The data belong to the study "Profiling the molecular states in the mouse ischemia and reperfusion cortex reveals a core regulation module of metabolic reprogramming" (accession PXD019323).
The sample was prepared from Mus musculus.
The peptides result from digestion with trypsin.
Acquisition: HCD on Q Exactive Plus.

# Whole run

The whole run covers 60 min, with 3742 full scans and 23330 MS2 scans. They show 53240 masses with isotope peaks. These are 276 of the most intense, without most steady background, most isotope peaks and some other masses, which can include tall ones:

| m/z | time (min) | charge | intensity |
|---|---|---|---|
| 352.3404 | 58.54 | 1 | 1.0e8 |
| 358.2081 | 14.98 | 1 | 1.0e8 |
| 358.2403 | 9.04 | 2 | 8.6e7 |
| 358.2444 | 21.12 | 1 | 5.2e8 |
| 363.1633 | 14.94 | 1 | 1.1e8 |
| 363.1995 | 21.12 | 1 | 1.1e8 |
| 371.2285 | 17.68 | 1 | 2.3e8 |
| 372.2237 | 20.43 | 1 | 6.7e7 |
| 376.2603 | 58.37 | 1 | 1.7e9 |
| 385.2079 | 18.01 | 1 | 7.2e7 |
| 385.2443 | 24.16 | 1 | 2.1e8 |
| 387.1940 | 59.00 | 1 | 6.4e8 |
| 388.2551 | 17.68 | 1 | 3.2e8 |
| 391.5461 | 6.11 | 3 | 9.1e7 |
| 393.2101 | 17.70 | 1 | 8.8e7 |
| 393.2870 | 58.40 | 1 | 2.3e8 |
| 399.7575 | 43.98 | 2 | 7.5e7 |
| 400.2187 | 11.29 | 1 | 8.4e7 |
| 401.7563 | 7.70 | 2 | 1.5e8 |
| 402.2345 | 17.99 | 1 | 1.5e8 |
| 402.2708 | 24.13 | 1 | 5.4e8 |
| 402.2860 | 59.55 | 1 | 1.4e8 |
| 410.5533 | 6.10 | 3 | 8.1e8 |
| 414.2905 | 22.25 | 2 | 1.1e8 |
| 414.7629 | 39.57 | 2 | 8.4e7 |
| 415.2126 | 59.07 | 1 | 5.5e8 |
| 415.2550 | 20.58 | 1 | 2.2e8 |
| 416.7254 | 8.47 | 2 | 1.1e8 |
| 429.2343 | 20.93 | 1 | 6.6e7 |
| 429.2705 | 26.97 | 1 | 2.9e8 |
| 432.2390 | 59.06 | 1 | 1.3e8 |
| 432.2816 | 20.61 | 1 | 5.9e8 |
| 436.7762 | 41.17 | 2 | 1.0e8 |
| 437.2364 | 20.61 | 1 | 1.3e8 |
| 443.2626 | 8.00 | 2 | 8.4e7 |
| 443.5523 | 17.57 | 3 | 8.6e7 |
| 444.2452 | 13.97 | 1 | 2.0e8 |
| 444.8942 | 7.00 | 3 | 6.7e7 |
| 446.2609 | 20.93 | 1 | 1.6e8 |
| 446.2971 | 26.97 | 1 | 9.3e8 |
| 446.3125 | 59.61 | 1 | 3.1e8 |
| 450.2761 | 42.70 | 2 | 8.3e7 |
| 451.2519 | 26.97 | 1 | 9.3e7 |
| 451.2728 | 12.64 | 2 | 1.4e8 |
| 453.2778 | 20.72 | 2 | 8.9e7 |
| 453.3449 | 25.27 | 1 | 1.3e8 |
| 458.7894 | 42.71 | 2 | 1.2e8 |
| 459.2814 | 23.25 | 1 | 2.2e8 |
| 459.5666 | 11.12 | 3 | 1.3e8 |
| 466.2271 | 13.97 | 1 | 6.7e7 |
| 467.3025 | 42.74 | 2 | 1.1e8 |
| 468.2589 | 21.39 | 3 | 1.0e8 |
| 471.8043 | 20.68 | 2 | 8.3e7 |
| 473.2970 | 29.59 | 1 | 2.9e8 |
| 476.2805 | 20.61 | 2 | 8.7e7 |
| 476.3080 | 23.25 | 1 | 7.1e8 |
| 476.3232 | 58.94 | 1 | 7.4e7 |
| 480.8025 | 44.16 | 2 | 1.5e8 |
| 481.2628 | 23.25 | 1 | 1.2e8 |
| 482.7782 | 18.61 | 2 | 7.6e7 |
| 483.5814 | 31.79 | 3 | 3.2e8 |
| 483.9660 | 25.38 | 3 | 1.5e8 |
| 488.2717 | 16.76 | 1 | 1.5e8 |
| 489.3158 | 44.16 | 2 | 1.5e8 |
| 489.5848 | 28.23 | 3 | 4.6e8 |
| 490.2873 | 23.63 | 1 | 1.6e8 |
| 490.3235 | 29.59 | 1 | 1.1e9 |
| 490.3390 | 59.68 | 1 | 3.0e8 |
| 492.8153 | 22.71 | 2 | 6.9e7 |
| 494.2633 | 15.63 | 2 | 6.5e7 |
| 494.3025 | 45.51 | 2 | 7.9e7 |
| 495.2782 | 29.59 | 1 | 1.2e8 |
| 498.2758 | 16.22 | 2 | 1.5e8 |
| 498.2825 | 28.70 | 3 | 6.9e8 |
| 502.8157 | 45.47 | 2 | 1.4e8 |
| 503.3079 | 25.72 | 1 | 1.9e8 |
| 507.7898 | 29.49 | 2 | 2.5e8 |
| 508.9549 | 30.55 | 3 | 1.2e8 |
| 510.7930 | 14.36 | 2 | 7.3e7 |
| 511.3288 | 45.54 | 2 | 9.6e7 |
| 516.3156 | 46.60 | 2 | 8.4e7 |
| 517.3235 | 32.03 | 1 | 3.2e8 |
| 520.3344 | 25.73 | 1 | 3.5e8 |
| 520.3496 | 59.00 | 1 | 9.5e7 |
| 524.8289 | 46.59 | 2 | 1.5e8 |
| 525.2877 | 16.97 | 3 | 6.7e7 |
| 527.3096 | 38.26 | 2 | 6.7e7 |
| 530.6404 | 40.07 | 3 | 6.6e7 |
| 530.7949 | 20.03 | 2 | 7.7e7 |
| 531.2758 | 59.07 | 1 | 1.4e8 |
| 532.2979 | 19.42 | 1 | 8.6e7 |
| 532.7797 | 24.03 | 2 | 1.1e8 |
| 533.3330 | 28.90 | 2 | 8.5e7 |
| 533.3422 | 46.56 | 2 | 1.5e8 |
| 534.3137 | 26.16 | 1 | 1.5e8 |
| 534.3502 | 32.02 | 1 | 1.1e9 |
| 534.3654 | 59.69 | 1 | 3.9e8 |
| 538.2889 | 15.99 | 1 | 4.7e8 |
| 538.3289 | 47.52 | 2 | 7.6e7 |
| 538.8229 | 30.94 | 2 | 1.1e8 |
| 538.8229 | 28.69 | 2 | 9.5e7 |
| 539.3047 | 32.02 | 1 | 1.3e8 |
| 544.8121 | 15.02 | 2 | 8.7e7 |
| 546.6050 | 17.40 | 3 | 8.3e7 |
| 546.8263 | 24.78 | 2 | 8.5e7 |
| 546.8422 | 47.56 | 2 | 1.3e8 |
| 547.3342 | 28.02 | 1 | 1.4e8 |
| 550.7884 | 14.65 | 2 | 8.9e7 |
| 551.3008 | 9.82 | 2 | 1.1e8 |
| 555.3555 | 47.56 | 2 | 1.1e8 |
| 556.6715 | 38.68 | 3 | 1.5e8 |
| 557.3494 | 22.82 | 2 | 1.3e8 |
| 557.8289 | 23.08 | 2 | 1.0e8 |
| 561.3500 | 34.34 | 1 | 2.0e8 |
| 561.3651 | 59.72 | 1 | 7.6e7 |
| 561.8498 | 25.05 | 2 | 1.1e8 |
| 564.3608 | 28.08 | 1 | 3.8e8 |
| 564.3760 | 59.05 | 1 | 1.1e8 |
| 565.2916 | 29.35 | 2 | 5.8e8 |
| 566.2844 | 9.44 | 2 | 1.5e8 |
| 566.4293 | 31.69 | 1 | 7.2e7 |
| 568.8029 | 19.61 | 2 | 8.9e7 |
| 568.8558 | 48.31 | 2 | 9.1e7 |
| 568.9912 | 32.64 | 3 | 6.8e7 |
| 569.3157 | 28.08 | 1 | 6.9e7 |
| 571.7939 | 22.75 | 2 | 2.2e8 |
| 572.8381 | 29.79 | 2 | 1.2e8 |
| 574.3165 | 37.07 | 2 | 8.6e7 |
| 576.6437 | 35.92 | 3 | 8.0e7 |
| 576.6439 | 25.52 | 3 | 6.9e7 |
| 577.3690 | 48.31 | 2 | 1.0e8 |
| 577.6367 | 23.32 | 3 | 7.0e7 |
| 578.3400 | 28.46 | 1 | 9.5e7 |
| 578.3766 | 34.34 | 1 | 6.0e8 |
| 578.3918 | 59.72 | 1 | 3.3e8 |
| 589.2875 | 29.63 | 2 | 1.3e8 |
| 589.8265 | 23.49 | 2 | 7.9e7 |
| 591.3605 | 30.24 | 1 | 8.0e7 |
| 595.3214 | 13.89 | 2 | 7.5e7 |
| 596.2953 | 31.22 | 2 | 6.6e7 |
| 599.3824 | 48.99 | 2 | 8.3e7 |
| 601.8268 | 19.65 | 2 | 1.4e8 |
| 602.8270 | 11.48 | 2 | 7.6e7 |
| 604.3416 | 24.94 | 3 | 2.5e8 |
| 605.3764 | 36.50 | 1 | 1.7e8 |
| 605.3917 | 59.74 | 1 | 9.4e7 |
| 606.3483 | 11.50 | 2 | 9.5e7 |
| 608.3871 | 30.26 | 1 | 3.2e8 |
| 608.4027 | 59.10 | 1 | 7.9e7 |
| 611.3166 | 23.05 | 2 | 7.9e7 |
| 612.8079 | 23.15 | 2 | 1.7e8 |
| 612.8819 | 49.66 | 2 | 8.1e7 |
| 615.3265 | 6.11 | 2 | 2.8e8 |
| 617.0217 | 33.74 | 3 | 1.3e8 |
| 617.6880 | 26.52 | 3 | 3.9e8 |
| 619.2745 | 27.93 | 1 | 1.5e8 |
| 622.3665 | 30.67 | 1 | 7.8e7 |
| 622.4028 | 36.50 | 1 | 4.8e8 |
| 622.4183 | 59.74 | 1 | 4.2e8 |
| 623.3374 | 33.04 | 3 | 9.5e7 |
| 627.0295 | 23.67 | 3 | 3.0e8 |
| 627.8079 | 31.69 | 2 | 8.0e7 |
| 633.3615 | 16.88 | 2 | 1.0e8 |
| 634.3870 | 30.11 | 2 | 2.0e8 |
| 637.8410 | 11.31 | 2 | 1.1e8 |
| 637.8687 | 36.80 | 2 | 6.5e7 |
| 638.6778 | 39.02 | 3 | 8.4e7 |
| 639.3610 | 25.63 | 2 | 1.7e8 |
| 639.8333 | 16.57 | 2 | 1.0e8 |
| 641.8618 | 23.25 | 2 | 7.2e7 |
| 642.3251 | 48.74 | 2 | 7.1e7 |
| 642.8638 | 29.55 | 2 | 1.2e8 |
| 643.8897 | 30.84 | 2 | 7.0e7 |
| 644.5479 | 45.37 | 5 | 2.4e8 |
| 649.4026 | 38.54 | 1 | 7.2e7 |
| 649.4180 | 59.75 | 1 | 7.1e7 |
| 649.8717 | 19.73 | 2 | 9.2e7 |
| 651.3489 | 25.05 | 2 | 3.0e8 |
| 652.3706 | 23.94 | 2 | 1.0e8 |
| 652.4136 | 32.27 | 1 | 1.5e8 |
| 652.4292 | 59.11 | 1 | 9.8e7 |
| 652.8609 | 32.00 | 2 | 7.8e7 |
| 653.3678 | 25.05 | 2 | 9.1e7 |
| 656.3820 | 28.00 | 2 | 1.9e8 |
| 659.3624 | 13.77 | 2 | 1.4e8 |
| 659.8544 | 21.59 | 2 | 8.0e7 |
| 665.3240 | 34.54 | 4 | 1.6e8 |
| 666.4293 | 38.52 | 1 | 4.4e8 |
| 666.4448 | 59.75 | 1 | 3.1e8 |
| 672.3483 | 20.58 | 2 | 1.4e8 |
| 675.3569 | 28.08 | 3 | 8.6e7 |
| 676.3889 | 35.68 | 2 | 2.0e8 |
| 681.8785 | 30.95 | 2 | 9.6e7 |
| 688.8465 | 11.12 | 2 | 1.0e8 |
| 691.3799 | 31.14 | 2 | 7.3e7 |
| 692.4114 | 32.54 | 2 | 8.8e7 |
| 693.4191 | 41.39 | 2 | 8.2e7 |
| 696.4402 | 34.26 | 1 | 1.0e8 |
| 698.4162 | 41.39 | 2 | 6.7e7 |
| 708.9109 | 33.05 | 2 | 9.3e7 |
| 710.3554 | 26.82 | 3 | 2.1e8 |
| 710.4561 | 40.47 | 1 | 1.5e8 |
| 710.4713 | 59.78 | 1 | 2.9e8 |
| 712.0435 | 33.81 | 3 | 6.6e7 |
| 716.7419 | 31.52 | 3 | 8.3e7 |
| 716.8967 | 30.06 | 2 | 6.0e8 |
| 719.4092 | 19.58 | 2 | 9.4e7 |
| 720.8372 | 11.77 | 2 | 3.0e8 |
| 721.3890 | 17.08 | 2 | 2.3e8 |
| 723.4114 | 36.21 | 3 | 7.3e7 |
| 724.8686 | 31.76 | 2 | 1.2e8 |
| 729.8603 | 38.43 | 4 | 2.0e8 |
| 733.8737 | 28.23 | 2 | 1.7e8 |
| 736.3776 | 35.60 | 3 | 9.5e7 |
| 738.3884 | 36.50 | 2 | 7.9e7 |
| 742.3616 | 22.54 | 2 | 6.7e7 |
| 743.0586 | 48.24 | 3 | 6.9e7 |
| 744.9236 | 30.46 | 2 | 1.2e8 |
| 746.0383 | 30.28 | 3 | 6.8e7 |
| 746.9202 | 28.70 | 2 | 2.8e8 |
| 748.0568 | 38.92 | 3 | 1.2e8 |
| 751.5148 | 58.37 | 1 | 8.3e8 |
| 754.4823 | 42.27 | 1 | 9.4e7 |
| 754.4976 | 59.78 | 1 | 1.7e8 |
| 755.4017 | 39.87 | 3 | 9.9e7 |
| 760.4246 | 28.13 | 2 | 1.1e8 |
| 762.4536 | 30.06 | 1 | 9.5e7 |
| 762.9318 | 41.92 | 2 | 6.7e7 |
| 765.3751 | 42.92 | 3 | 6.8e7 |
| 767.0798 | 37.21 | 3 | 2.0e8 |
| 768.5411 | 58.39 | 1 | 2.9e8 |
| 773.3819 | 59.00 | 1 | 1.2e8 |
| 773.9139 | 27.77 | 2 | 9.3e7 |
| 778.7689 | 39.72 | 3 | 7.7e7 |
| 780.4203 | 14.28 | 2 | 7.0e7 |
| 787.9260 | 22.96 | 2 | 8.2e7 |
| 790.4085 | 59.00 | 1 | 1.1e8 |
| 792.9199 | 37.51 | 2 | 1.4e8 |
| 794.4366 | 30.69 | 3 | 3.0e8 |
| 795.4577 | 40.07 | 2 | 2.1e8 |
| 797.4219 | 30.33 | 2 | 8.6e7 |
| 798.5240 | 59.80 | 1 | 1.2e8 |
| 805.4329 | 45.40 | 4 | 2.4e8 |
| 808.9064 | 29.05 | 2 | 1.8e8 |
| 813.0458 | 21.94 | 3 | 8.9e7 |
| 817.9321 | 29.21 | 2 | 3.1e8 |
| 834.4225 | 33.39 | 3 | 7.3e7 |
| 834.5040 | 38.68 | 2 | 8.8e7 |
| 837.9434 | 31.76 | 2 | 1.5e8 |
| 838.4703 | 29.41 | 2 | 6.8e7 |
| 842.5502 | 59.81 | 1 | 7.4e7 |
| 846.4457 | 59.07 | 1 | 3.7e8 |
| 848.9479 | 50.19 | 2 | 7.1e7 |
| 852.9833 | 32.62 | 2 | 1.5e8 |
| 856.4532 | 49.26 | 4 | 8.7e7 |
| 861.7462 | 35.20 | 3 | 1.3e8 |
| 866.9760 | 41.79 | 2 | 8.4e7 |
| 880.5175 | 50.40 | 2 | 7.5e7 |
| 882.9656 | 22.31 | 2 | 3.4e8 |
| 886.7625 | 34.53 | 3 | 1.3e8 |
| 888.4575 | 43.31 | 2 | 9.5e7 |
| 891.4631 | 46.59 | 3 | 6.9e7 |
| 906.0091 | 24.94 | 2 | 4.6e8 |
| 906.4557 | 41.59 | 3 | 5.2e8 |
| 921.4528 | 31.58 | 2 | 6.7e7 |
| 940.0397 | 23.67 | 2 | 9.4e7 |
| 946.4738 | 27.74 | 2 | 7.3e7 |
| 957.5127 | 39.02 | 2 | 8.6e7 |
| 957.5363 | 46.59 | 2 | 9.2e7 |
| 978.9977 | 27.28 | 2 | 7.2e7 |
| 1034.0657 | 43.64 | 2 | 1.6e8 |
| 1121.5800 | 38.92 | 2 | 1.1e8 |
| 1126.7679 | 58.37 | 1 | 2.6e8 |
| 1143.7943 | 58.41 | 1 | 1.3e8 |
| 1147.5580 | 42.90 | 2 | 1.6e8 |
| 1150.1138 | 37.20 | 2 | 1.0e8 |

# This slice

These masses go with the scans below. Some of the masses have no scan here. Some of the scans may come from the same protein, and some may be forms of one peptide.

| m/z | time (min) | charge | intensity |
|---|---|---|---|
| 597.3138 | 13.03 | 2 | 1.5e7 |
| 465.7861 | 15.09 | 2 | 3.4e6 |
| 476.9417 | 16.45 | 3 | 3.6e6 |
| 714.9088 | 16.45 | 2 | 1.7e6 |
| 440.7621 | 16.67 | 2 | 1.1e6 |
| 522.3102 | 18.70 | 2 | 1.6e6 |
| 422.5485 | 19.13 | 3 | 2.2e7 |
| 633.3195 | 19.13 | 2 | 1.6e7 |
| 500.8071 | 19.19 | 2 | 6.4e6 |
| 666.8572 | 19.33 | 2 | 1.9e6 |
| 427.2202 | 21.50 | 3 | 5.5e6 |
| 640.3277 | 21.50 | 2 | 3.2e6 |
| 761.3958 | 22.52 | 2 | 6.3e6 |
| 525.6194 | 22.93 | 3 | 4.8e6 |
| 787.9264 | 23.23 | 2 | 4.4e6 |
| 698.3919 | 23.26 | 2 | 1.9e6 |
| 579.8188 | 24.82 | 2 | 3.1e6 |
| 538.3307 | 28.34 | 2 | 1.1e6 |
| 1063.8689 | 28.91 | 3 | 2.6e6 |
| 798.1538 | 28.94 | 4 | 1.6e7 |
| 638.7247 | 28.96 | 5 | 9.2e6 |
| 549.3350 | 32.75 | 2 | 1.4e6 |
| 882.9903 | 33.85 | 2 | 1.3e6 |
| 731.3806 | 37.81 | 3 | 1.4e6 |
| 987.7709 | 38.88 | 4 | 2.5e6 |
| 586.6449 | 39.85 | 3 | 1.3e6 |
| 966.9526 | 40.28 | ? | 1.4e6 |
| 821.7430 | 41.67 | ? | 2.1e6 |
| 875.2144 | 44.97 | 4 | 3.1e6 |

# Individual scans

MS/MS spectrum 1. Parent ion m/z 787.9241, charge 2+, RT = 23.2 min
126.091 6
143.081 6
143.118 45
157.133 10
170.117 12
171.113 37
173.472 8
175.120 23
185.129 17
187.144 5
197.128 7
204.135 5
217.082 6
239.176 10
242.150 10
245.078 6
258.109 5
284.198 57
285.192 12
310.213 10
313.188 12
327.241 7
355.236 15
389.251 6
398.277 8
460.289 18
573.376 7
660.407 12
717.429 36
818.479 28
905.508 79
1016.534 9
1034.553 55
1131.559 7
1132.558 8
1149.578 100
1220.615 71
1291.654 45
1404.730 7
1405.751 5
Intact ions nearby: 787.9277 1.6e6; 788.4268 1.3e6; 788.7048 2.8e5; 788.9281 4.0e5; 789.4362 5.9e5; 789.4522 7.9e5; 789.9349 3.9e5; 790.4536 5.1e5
Best hit: GILAADESTGSIAK[hydroxyisobutyryl]R
Confidence in the match: probable, 90%
Runners-up: none close
Interpreted peaks: int. AA (143.081); a2 (143.118); int. LA-CO (157.133); b2 (171.113); y1 (175.120); int. LA (185.129); int. ES (217.082); int. DE (245.078); int. AAD (258.109); b3 (284.198); a4 (327.241); b4 (355.236); y2 (389.251); y3 (460.289); y4 (573.376); y5 (660.407); y6 (717.429); y7 (818.479); y8 (905.508); y9-H2O (1016.534); y9 (1034.553); y10-H2O (1131.559); y10-NH3 (1132.558); y10 (1149.578); y11 (1220.615); y12 (1291.654); y13 (1404.730)

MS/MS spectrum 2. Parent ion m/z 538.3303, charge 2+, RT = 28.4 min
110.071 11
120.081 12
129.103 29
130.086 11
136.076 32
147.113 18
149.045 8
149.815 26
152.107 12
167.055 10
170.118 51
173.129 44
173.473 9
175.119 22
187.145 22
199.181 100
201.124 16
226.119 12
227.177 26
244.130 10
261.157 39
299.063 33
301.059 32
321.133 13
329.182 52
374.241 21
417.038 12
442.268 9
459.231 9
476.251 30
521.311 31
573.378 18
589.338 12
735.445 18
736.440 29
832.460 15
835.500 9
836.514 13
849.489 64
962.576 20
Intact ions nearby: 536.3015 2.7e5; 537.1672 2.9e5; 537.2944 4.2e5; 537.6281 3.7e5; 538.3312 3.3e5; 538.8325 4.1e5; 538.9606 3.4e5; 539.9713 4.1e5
Best hit: LLNK[hydroxyisobutyryl]FLNK
Confidence in the match: probable, 90%
Runners-up: none close
Interpreted peaks: immonium F (120.081); y1-H2O (129.103); y1-NH3 (130.086); y1 (147.113); a2 (199.181); b2 (227.177); y2-NH3 (244.130); y2 (261.157); y3 (374.241); int. LNK[hydroxyisobutyryl] (442.268); int. NK[hydroxyisobutyryl]F (476.251); y4 (521.311); int. LNK[hydroxyisobutyryl]F (589.338); y5 (735.445); y6-NH3 (832.460); y6 (849.489); y7 (962.576)

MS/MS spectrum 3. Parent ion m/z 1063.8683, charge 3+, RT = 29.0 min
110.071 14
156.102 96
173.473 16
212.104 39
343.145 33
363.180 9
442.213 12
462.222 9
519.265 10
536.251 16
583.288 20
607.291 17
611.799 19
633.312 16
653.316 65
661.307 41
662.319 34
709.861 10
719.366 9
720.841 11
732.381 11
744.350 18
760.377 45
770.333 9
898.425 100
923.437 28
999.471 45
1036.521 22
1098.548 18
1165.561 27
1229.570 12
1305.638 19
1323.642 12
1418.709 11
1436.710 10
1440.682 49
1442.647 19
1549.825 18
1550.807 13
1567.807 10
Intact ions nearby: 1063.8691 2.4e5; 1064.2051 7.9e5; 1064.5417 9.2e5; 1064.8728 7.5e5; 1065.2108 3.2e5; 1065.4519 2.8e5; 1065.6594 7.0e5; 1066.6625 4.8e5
Best hit: ALSDHHVYLEGTLLK[Lactyl]PNMVTPGHAC[Carbamidomethyl]TQK
Confidence in the match: probable, 90%
Runners-up: none close
Interpreted peaks: immonium H (110.071); int. PN (212.104); int. PNM (343.145); int. PGHA (363.180); int. PNMV (442.213); b8²⁺ (462.222); y4 (536.251); b10²⁺ (583.288); y5 (607.291); b11²⁺ (611.799); a6 (633.312); b12-H2O²⁺ (653.316); b6 (661.307); b12²⁺ (662.319); b13-H2O²⁺ (709.861); y13²⁺ (720.841); a7 (732.381); y6 (744.350); b7 (760.377); y8 (898.425); b8 (923.437); y9 (999.471); b9 (1036.521); y10 (1098.548); b10 (1165.561); y11 (1229.570); b12-H2O (1305.638); b12 (1323.642); b13-H2O (1418.709); b13 (1436.710); y13 (1440.682); b14 (1549.825)

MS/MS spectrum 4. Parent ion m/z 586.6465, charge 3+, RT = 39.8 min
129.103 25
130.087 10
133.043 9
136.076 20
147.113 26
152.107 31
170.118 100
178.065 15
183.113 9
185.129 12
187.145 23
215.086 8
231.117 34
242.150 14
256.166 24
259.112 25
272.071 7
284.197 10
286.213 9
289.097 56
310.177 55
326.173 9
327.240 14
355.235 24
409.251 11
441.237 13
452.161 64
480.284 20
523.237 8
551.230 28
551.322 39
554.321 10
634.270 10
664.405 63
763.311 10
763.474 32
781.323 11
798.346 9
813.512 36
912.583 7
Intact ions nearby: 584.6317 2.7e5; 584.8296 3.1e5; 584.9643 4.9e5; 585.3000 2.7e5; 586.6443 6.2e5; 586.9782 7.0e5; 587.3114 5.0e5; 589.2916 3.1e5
Best hit: C[Carbamidomethyl]QYVTEK[hydroxyisobutyryl]VLAAVYK
Confidence in the match: probable, 90%
Runners-up: none close
Interpreted peaks: y1-H2O (129.103); y1-NH3 (130.087); a1 (133.043); immonium Y (136.076); y1 (147.113); int. LA (185.129); int. AAV (242.150); int. LAA (256.166); b2-NH3 (272.071); int. VLA (284.197); b2 (289.097); y2 (310.177); int. VLAA (355.235); y3 (409.251); b3 (452.161); y4 (480.284); a4 (523.237); b4 (551.230); y5 (551.322); b5-H2O (634.270); y6 (664.405); b6-H2O (763.311); y7 (763.474); b6 (781.323)

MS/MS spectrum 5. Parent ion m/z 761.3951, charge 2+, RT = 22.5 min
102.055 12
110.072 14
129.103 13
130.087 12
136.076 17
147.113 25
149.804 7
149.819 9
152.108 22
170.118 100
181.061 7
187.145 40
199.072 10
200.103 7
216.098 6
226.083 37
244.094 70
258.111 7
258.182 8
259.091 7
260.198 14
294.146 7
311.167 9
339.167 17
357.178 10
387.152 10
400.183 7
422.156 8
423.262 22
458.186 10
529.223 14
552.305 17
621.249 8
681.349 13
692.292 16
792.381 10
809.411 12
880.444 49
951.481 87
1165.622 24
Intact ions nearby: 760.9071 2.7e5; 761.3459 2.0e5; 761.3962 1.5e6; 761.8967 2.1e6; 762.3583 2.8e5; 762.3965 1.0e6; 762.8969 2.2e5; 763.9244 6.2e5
Best hit: ENLK[hydroxyisobutyryl]AAQEEYIK
Confidence in the match: probable, 90%
Runners-up: none close
Interpreted peaks: a1 (102.055); y1-H2O (129.103); y1-NH3 (130.087); immonium Y (136.076); y1 (147.113); int. AQ (200.103); a2 (216.098); b2-H2O (226.083); b2 (244.094); int. QE (258.111); int. EE (259.091); y2 (260.198); b3-H2O (339.167); b3 (357.178); int. QEE (387.152); int. AAQE (400.183); int. EEY (422.156); y3 (423.262); int. AQEE (458.186); y4 (552.305); y5 (681.349); y6-NH3 (792.381); y6 (809.411); y7 (880.444); y8 (951.481); y9 (1165.622)

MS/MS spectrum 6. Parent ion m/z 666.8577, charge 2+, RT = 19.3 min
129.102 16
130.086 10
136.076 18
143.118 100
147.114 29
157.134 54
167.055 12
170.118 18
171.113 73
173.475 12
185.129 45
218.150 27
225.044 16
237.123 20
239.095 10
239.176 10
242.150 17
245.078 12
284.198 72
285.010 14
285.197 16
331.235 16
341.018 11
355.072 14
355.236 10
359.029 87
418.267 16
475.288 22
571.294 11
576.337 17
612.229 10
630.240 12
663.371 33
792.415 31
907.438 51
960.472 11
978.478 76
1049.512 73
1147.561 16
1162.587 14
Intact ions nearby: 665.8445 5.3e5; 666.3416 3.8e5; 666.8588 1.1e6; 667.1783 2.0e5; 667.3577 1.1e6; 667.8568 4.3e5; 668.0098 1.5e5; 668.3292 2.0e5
Compared with scan 1, the neutral mass is about 242.13 Da lighter. Recurring here: scan 1's b2, b3 and b4. Shifted by that mass: scan 1's y2 to 147.114 (y1 here), y3 to 218.150 (y2 here), y4 to 331.235 (y3 here), y5 to 418.267 (y4 here), y6 to 475.288 (y5 here).
Best hit: GILAADESTGSIAK
Confidence in the match: secure, 99%
Runners-up: none close
Interpreted peaks: y1-H2O (129.102); y1-NH3 (130.086); a2 (143.118); y1 (147.114); int. LA-CO (157.134); b2 (171.113); int. LA (185.129); y2 (218.150); int. DE (245.078); b3 (284.198); y3 (331.235); b4 (355.236); y4 (418.267); y5 (475.288); y6 (576.337); y7 (663.371); y8 (792.415); y9 (907.438); y10-H2O (960.472); y10 (978.478); y11 (1049.512); y12 (1162.587)

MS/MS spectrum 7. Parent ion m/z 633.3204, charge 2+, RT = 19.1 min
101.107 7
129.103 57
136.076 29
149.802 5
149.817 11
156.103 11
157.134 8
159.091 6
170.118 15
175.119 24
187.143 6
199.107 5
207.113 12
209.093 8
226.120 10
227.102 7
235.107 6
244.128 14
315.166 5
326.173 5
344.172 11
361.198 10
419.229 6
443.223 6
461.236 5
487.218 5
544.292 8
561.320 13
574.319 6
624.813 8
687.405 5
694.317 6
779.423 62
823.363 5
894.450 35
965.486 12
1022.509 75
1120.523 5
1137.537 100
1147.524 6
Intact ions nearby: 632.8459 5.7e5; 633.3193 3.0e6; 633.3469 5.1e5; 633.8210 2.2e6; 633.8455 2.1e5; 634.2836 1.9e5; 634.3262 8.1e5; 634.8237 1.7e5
Best hit: KDGADFAK[Lactyl]WR
Confidence in the match: probable, 90%
Runners-up: none close
Interpreted peaks: a1 (101.107); immonium W (159.091); y1 (175.119); b2-H2O (226.120); b2-NH3 (227.102); b5-H2O²⁺ (235.107); b2 (244.128); y2-NH3 (344.172); y2 (361.198); int. FAK[Lactyl] (419.229); b5 (487.218); y3-NH3 (544.292); y3 (561.320); y5 (779.423); y6 (894.450); y7 (965.486); y8 (1022.509); y9 (1137.537)

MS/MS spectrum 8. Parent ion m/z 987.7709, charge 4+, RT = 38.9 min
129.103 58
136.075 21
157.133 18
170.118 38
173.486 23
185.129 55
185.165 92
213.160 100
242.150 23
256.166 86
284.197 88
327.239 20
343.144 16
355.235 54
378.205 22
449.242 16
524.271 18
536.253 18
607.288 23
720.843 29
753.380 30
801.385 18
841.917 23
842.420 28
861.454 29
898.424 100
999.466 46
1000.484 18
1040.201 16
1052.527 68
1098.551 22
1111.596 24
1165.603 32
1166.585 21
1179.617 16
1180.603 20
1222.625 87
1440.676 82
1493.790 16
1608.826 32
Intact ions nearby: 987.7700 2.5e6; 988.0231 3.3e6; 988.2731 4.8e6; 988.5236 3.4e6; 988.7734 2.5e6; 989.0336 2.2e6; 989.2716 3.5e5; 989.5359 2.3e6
Best hit: VLAAVYKALSDH[Oxidation]HVYLEGTLLK[Butyryl]PNMVTPGHAC[Carbamidomethyl]TQK
Confidence in the match: outside chance, 10%
Runners-up: VLAAVYKALSDHH[Oxidation]VYLEGTLLK[Butyryl]PNMVTPGHAC[Carbamidomethyl]TQK [outside chance, 10%]; VLAAVYKALSDHHVYLEGTLLK[Butyryl]PNM[Oxidation]VTPGHAC[Carbamidomethyl]TQK [outside chance, 10%]
Interpreted peaks (first sequence): y1-H2O (129.103); immonium Y (136.075); int. LA-CO (157.133); int. LA (185.129); a2 (185.165); b2 (213.160); int. AAV (242.150); int. LAA (256.166); b3 (284.197); a4 (327.239); int. PNM (343.144); b4 (355.235); y4 (536.253); y5 (607.288); y13²⁺ (720.843); y8 (898.424); y9 (999.466); y10 (1098.551); y30³⁺ (1165.603); y13 (1440.676)

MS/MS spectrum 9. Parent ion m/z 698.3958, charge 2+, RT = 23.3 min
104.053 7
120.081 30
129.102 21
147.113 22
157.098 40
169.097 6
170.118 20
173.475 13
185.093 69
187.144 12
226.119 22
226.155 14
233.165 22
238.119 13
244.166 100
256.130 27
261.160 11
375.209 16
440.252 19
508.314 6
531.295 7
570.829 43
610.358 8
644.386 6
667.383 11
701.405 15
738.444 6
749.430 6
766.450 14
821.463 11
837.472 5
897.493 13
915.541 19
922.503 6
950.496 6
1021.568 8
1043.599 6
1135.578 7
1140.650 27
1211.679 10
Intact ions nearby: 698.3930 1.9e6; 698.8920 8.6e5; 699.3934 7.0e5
Best hit: SPAPQK[hydroxyisobutyryl]GLGVMPK
Confidence in the match: probable, 90%
Runners-up: none close
Interpreted peaks: immonium M (104.053); y1-H2O (129.102); y1 (147.113); a2 (157.098); int. PA (169.097); b2 (185.093); int. PQ (226.119); y2-H2O (226.155); b3-H2O (238.119); y2 (244.166); b3 (256.130); y3 (375.209); int. PQK[hydroxyisobutyryl] (440.252); y5 (531.295); y10²⁺ (570.829); int. PQK[hydroxyisobutyryl]GL (610.358); y6 (644.386); int. PQK[hydroxyisobutyryl]GLG (667.383); y7 (701.405); y8 (915.541); b9 (922.503); b10 (1021.568); y9 (1043.599); b11-NH3 (1135.578); y10 (1140.650); y11 (1211.679)

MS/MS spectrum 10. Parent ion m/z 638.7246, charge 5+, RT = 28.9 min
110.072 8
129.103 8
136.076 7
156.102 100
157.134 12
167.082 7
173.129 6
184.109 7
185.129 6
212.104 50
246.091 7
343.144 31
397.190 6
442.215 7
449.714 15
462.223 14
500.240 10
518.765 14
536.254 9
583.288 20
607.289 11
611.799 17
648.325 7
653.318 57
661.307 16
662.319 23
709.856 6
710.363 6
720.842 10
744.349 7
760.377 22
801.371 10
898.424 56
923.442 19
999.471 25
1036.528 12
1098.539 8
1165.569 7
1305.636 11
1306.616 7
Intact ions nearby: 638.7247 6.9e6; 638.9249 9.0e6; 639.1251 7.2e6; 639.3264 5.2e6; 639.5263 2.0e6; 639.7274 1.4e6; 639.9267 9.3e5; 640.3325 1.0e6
The same neutral mass as scan 3, in a different charge state and at about the same time. The peaks in common include scan 3's b12²⁺, y4, y5, y6, y8, y9, y10 and y13²⁺.
Best hit: ALSDHHVYLEGTLLK[Lactyl]PNMVTPGHAC[Carbamidomethyl]TQK
Confidence in the match: probable, 90%
Runners-up: none close
Interpreted peaks: immonium H (110.072); y1-H2O (129.103); immonium Y (136.076); a2 (157.134); int. PN-CO (184.109); b2 (185.129); int. PN (212.104); int. NM (246.091); int. PNM (343.144); int. PNMV (442.215); y8²⁺ (449.714); b8²⁺ (462.223); y9²⁺ (500.240); b9²⁺ (518.765); y4 (536.254); b10²⁺ (583.288); y5 (607.289); b11²⁺ (611.799); b12-H2O²⁺ (653.318); b6 (661.307); b12²⁺ (662.319); b13-H2O²⁺ (709.856); b13-H2O²⁺+i (710.363); y13²⁺ (720.842); y6 (744.349); b7 (760.377); y7 (801.371); y8 (898.424); b8 (923.442); y9 (999.471); b9 (1036.528); y10 (1098.539); b10 (1165.569); b12-H2O (1305.636)

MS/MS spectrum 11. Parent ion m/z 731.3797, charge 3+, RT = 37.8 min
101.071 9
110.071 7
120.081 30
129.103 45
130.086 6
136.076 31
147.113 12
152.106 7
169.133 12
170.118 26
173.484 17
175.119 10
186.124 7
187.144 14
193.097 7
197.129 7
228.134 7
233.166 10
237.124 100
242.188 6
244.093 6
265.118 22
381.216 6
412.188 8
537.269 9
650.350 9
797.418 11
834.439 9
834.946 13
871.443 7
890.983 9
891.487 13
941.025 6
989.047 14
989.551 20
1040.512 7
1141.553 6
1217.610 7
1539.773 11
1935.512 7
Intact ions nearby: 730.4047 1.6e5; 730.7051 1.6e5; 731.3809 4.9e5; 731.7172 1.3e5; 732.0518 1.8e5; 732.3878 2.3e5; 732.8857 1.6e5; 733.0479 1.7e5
Best hit: TYFLKPSK[hydroxyisobutyryl]TNEFLENFK
Confidence in the match: favoured, 80%
Runners-up: none close
Interpreted peaks: immonium F (120.081); y1-H2O (129.103); y1-NH3 (130.086); immonium Y (136.076); y1 (147.113); a2 (237.124); int. LK (242.188); int. NE (244.093); b2 (265.118); b3 (412.188); y4 (537.269); y5 (650.350); y6 (797.418); y13²⁺ (834.439); y13²⁺+i (834.946); y14²⁺ (890.983); y14²⁺+i (891.487); y8 (1040.512); y9 (1141.553); y12 (1539.773)

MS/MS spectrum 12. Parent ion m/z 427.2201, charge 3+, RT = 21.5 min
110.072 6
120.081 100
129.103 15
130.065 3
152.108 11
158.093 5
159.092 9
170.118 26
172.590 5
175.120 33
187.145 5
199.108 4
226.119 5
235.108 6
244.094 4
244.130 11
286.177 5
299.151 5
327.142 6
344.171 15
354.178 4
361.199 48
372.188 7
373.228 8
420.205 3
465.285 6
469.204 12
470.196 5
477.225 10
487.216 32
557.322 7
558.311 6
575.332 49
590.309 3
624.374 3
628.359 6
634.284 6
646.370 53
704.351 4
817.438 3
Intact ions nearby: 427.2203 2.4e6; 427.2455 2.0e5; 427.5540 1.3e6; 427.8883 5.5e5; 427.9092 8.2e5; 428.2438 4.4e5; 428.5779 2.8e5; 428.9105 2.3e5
Against scan 7, this peptide measures about 14.01 Da heavier. The peaks in common include scan 7's b2, b5, y1 and y2. Shifted by that mass: that scan's y3 to 575.332.
Best hit: KDGADFAK[hydroxyisobutyryl]WR
Confidence in the match: probable, 90%
Runners-up: none close
Interpreted peaks: immonium F (120.081); y1-NH3 (158.093); immonium W (159.092); y2-NH3²⁺ (172.590); y1 (175.120); b2-H2O (226.119); b5-H2O²⁺ (235.108); int. DGA (244.094); b2 (244.130); int. AK[hydroxyisobutyryl] (286.177); y2-NH3 (344.171); b4-H2O (354.178); y2 (361.199); b4 (372.188); b5-H2O (469.204); b5 (487.216); y3-H2O (557.322); y3-NH3 (558.311); y3 (575.332); y4-H2O (628.359); b6 (634.284); y4 (646.370)

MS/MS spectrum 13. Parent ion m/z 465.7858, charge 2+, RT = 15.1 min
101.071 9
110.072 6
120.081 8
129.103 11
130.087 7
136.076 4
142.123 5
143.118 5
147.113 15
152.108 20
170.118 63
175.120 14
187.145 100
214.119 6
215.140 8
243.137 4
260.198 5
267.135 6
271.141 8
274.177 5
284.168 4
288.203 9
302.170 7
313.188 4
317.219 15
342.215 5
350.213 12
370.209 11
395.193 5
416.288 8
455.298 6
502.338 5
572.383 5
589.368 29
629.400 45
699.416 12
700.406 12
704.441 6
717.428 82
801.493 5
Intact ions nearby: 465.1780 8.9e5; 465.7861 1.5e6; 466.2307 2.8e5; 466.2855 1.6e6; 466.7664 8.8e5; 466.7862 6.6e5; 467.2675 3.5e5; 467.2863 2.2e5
Best hit: SK[hydroxyisobutyryl]GGVVGIK
Confidence in the match: probable, 90%
Runners-up: none close
Interpreted peaks: y1-H2O (129.103); y1-NH3 (130.087); y1 (147.113); y2 (260.198); a2 (274.177); b2 (302.170); y3 (317.219); y4 (416.288); y6 (572.383); y7 (629.400)

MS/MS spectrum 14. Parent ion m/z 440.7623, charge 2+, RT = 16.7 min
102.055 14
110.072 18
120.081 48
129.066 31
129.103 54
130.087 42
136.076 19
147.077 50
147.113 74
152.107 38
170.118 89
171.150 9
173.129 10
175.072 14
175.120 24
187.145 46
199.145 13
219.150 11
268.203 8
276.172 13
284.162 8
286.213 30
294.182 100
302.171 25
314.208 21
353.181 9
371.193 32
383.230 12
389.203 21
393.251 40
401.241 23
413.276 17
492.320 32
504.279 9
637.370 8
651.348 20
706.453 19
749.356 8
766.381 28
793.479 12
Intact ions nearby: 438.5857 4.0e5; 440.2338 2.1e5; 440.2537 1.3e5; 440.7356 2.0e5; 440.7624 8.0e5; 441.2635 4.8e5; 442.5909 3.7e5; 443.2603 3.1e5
Best hit: SSK[hydroxyisobutyryl]VVFK
Confidence in the match: probable, 90%
Runners-up: none close
Interpreted peaks: immonium F (120.081); y1-H2O (129.103); y1-NH3 (130.087); a2 (147.077); y1 (147.113); int. VV-CO (171.150); b2 (175.072); int. VV (199.145); y2-H2O (276.172); int. SK[hydroxyisobutyryl]-H2O (284.162); int. K[hydroxyisobutyryl]V-CO (286.213); y2 (294.182); int. SK[hydroxyisobutyryl] (302.171); int. K[hydroxyisobutyryl]V (314.208); b3-H2O (371.193); int. SK[hydroxyisobutyryl]V-H2O (383.230); b3 (389.203); y3 (393.251); int. SK[hydroxyisobutyryl]V (401.241); int. K[hydroxyisobutyryl]VV (413.276); y4 (492.320); y5 (706.453); y6 (793.479)

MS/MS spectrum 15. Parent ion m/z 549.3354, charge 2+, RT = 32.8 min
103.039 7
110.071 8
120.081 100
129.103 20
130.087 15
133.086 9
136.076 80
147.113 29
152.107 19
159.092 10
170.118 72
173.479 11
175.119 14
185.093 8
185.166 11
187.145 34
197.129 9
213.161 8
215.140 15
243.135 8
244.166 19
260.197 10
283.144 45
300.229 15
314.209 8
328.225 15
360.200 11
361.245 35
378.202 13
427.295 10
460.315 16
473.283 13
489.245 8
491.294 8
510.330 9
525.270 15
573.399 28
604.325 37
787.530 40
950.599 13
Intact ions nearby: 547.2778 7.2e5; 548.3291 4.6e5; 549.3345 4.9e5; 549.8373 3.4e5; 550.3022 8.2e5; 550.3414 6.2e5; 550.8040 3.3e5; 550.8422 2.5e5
Best hit: FYK[hydroxyisobutyryl]LVTLK
Confidence in the match: probable, 90%
Runners-up: none close
Interpreted peaks: immonium F (120.081); y1-H2O (129.103); y1-NH3 (130.087); immonium Y (136.076); y1 (147.113); int. LV-CO (185.166); int. TL-CO (187.145); int. TL-H2O (197.129); int. LV (213.161); int. TL (215.140); y2 (260.197); a2 (283.144); int. K[hydroxyisobutyryl]L-CO (300.229); int. LVT (314.209); int. K[hydroxyisobutyryl]L (328.225); y3 (361.245); int. YK[hydroxyisobutyryl] (378.202); int. K[hydroxyisobutyryl]LV (427.295); y4 (460.315); b3 (525.270); y5 (573.399); y6 (787.530); y7 (950.599)

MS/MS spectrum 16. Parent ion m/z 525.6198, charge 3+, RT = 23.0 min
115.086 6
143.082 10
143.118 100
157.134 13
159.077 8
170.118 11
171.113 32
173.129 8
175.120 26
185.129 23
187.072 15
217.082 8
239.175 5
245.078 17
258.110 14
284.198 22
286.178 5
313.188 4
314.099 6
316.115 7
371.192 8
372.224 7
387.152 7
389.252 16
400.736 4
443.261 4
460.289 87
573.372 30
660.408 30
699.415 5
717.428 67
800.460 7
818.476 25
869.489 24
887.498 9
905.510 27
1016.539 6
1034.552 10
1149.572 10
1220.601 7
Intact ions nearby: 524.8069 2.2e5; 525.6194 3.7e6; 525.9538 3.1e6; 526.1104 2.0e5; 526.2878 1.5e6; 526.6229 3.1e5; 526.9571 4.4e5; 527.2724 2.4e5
The same neutral mass as scan 1, at another charge and at about the same time. Shared peaks include scan 1's y3, y4, y5, y6, y7, y8, y9 and y10.
Best hit: GILAADESTGSIAK[hydroxyisobutyryl]R
Confidence in the match: probable, 90%
Runners-up: none close
Interpreted peaks: int. AA-CO (115.086); int. AA (143.082); a2 (143.118); int. LA-CO (157.134); int. TG (159.077); b2 (171.113); y1 (175.120); int. LA (185.129); int. AD (187.072); int. ES (217.082); int. DE (245.078); int. AAD (258.110); b3 (284.198); int. AK[hydroxyisobutyryl] (286.178); int. ADE (316.115); int. LAAD (371.192); y2-NH3 (372.224); int. AADE (387.152); y2 (389.252); y7-H2O²⁺ (400.736); y3-NH3 (443.261); y3 (460.289); y4 (573.372); y5 (660.408); y6-H2O (699.415); y6 (717.428); y7-H2O (800.460); y7 (818.476); y8-H2O (887.498); y8 (905.510); y9-H2O (1016.539); y9 (1034.552); y10 (1149.572)

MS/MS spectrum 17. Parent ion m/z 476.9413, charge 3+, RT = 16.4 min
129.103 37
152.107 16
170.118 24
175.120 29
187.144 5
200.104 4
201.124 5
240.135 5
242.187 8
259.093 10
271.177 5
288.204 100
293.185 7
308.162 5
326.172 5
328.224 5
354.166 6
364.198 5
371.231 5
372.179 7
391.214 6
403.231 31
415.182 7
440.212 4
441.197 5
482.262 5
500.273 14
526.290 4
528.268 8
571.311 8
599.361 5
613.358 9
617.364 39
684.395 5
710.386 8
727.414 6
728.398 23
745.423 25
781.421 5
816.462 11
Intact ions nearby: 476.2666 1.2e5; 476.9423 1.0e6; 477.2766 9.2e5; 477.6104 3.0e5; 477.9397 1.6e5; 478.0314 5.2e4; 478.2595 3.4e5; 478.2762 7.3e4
Best hit: LKEELAQK[hydroxyisobutyryl]DIR
Confidence in the match: probable, 90%
Runners-up: none close
Interpreted peaks: y1 (175.120); int. AQ (200.104); b2 (242.187); int. EE (259.093); y2-NH3 (271.177); y2 (288.204); int. EEL-H2O (354.166); b3 (371.231); int. EEL (372.179); y3 (403.231); b4-H2O (482.262); b4 (500.273); b9²⁺ (571.311); b5 (613.358); y4 (617.364); b6 (684.395); y5-H2O (727.414); y5-NH3 (728.398); y5 (745.423); y6 (816.462)

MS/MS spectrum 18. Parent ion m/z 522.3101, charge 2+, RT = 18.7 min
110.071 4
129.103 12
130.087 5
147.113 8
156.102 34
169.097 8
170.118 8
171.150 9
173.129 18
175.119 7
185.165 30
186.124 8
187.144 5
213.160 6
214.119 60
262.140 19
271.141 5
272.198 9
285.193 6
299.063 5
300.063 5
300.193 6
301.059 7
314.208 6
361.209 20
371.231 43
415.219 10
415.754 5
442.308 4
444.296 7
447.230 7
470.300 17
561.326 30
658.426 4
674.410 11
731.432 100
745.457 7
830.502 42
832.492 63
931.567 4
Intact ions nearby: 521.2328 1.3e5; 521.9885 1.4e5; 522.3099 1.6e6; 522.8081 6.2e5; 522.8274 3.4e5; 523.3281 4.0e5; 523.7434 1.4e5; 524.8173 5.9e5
Best hit: GGVVGIK[Lactyl]VDK
Confidence in the match: probable, 90%
Runners-up: none close
Interpreted peaks: y1-H2O (129.103); y1-NH3 (130.087); y1 (147.113); a3 (186.124); b3 (214.119); y2 (262.140); int. K[Lactyl]V-CO (272.198); int. K[Lactyl]V (300.193); int. IK[Lactyl] (314.208); y3 (361.209); int. GIK[Lactyl] (371.231); int. K[Lactyl]VD (415.219); y7²⁺ (415.754); int. VGIK[Lactyl] (470.300); y4 (561.326); y5 (674.410); y6 (731.432); y7 (830.502)

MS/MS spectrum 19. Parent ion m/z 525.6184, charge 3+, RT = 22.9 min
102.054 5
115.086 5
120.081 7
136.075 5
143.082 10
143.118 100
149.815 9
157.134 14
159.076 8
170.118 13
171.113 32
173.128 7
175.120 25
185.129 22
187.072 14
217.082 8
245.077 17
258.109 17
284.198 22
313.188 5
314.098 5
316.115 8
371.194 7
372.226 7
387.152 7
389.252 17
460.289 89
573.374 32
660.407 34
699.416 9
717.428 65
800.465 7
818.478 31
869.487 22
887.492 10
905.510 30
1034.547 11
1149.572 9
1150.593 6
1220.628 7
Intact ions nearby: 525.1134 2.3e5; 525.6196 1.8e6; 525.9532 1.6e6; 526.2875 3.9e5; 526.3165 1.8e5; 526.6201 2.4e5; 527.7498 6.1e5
The same neutral mass as scan 1, in a different charge state and at about the same time. Shared peaks include that scan's y3, y4, y5, y6, y7, y8, y9 and y10.
Best hit: GILAADESTGSIAK[hydroxyisobutyryl]R
Confidence in the match: probable, 90%
Runners-up: none close
Interpreted peaks: immonium E (102.054); int. AA-CO (115.086); int. AA (143.082); a2 (143.118); int. LA-CO (157.134); int. TG (159.076); b2 (171.113); y1 (175.120); int. LA (185.129); int. AD (187.072); int. ES (217.082); int. DE (245.077); int. AAD (258.109); b3 (284.198); int. ADE (316.115); int. LAAD (371.194); y2-NH3 (372.226); int. AADE (387.152); y2 (389.252); y3 (460.289); y4 (573.374); y5 (660.407); y6-H2O (699.416); y6 (717.428); y7-H2O (800.465); y7 (818.478); y8-H2O (887.492); y8 (905.510); y9 (1034.547); y10 (1149.572)

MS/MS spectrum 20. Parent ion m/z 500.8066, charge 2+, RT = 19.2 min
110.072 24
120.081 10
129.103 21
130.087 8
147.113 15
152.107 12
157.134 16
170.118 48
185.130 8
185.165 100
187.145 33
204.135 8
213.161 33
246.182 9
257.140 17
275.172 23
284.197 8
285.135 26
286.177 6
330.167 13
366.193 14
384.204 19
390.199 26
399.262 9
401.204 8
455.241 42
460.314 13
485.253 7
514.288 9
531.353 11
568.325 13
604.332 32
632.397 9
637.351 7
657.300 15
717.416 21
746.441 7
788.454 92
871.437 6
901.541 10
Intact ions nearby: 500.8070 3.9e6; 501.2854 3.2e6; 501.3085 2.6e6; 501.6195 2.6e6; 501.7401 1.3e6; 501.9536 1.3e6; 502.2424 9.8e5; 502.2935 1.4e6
Best hit: VLALQDK[hydroxyisobutyryl]K
Confidence in the match: probable, 90%
Runners-up: none close
Interpreted peaks: y1-H2O (129.103); y1-NH3 (130.087); y1 (147.113); a2 (185.165); b2 (213.161); b3 (284.197); y4 (604.332); y5 (717.416); y6 (788.454); y7 (901.541)

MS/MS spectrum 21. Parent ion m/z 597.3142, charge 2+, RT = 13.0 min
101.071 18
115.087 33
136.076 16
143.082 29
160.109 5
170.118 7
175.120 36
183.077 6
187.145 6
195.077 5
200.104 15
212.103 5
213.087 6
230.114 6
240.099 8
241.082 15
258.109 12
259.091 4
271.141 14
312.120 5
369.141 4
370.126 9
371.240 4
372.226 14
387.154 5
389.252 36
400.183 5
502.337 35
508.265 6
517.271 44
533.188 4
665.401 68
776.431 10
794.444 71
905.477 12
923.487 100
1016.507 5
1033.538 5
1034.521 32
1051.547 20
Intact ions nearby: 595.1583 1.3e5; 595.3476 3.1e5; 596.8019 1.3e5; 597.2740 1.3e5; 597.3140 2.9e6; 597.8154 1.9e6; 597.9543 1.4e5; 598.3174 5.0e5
Best hit: AAQEEYIK[hydroxyisobutyryl]R
Confidence in the match: probable, 90%
Runners-up: none close
Interpreted peaks: immonium Q (101.071); a2 (115.087); immonium Y (136.076); b2 (143.082); y1 (175.120); int. AQ (200.104); int. QE-CO (230.114); int. QE-H2O (240.099); int. EE-H2O (241.082); int. QE (258.109); int. EE (259.091); b3 (271.141); int. QEE-H2O (369.141); y2-H2O (371.240); y2-NH3 (372.226); int. QEE (387.154); y2 (389.252); b4 (400.183); y3 (502.337); y7-H2O²⁺ (517.271); y4 (665.401); y5-H2O (776.431); y5 (794.444); y6-H2O (905.477); y6 (923.487); y7-H2O (1033.538); y7-NH3 (1034.521); y7 (1051.547)

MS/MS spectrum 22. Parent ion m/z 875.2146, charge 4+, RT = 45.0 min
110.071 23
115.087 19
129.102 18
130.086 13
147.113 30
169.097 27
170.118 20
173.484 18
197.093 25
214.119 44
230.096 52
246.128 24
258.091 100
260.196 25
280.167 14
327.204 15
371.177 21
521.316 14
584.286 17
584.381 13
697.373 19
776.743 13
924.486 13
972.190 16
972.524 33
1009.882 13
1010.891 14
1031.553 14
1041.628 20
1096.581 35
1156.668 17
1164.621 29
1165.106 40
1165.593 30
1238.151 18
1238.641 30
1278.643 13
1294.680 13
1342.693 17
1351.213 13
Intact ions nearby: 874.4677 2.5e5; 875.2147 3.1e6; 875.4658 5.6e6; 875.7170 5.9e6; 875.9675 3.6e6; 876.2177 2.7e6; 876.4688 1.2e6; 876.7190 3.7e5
Best hit: VNPC[Carbamidomethyl]IGGVILFHETLYQK[hydroxyisobutyryl]ADDGRPFPQVIK
Confidence in the match: favoured, 70%
Runners-up: none close
Interpreted peaks: immonium H (110.071); y1-H2O (129.102); y1-NH3 (130.086); y1 (147.113); b2-NH3 (197.093); b2 (214.119); int. PC[Carbamidomethyl]-CO (230.096); int. PC[Carbamidomethyl] (258.091); y2 (260.196); int. IGGV (327.204); int. PC[Carbamidomethyl]I (371.177); y9²⁺ (521.316); b5 (584.286); y5 (584.381); y19³⁺ (776.743); y15²⁺ (924.486); y25³⁺ (972.190); y16-NH3²⁺ (972.524); y26³⁺ (1009.882); y17²⁺ (1031.553); y9 (1041.628); y10 (1156.668); y19²⁺ (1164.621); y20²⁺ (1238.151); y21²⁺ (1294.680); y12 (1342.693); y22²⁺ (1351.213)

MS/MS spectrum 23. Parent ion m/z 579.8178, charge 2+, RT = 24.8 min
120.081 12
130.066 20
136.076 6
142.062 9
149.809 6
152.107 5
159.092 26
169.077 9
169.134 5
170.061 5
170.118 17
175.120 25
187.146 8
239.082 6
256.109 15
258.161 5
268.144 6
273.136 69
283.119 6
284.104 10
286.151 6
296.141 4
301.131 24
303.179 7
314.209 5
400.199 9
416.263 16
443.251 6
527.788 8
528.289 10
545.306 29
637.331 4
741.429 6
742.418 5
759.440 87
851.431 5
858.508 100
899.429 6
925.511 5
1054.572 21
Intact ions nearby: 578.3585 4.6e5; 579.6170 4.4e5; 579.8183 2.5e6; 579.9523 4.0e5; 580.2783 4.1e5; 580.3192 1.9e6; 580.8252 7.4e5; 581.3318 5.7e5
Best hit: NWVK[hydroxyisobutyryl]ELQR
Confidence in the match: probable, 90%
Runners-up: none close
Interpreted peaks: immonium W (159.092); y1 (175.120); a2 (273.136); b2-H2O (283.119); b2-NH3 (284.104); y2-NH3 (286.151); b2 (301.131); y2 (303.179); int. VK[hydroxyisobutyryl] (314.209); b3 (400.199); y3 (416.263); int. VK[hydroxyisobutyryl]E (443.251); y4 (545.306); y5-H2O (741.429); y5-NH3 (742.418); y5 (759.440); y6 (858.508)

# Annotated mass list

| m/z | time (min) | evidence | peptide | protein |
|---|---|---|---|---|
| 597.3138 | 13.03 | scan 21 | AAQEEYIK[hydroxyisobutyryl]R | Aldoa |
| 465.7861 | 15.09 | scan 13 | SK[hydroxyisobutyryl]GGVVGIK | Aldoa |
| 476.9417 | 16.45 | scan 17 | LKEELAQK[hydroxyisobutyryl]DIR | Coro2b |
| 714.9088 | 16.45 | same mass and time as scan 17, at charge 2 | LKEELAQK[hydroxyisobutyryl]DIR | Coro2b |
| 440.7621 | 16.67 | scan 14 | SSK[hydroxyisobutyryl]VVFK | Coro2b |
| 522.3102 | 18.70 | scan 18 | GGVVGIK[Lactyl]VDK | Aldoa |
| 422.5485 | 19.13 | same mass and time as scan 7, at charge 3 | KDGADFAK[Lactyl]WR | Aldoa (or a close relative) |
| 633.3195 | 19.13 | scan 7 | KDGADFAK[Lactyl]WR | Aldoa (or a close relative) |
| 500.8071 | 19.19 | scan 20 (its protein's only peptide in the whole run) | VLALQDK[hydroxyisobutyryl]K | Sptbn5 (rests on one peptide) |
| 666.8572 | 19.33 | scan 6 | GILAADESTGSIAK | Aldoa |
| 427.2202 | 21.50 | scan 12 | KDGADFAK[hydroxyisobutyryl]WR | Aldoa (or a close relative) |
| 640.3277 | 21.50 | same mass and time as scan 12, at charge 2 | KDGADFAK[hydroxyisobutyryl]WR | Aldoa (or a close relative) |
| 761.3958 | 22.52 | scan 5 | ENLK[hydroxyisobutyryl]AAQEEYIK | Aldoa |
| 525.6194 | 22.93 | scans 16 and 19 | GILAADESTGSIAK[hydroxyisobutyryl]R | Aldoa |
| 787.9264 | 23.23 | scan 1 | GILAADESTGSIAK[hydroxyisobutyryl]R | Aldoa |
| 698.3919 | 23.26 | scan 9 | SPAPQK[hydroxyisobutyryl]GLGVMPK | Coro2b |
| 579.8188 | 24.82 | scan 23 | NWVK[hydroxyisobutyryl]ELQR | Rab5c (or a close relative) |
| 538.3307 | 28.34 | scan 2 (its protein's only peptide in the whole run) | LLNK[hydroxyisobutyryl]FLNK | Aco1 (rests on one peptide) |
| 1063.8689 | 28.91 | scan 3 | ALSDHHVYLEGTLLK[Lactyl]PNMVTPGHAC[Carbamidomethyl]TQK | Aldoa |
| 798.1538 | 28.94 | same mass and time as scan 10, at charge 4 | ALSDHHVYLEGTLLK[Lactyl]PNMVTPGHAC[Carbamidomethyl]TQK | Aldoa |
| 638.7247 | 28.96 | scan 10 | ALSDHHVYLEGTLLK[Lactyl]PNMVTPGHAC[Carbamidomethyl]TQK | Aldoa |
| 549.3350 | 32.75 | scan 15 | FYK[hydroxyisobutyryl]LVTLK | Coro2b |
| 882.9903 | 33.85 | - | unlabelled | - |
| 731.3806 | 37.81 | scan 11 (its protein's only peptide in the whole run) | TYFLKPSK[hydroxyisobutyryl]TNEFLENFK (uncertain) | Nipsnap3b, if the peptide is right (rests on one peptide) |
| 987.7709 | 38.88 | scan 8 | VLAAVYKALSDH[Oxidation]HVYLEGTLLK[Butyryl]PNMVTPGHAC[Carbamidomethyl]TQK (only a guess) | Aldoa, if the peptide is right |
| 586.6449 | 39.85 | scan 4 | C[Carbamidomethyl]QYVTEK[hydroxyisobutyryl]VLAAVYK | Aldoa (or a close relative) |
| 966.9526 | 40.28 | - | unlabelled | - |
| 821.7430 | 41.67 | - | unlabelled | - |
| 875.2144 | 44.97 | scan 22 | VNPC[Carbamidomethyl]IGGVILFHETLYQK[hydroxyisobutyryl]ADDGRPFPQVIK (uncertain) | Aldoa, if the peptide is right |

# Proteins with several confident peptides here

- Scans 1, 3, 4, 5, 6, 7, 10, 12, 13, 16, 18, 19 and 21: 9 peptides of Fructose-bisphosphate aldolase A (Aldoa, P05064). These scans cover residues 29-43, 100-111, 140-149, 202-243 and 319-331 of its 364 residues. 2 of the peptides could also come from a close relative. Scans 8 and 22 may belong here too.
- Scans 9, 14, 15 and 17: 4 peptides of Coronin-2B (Coro2b, Q8BH44). These scans cover residues 315-327, 340-347, 404-410 and 452-462 of its 480 residues.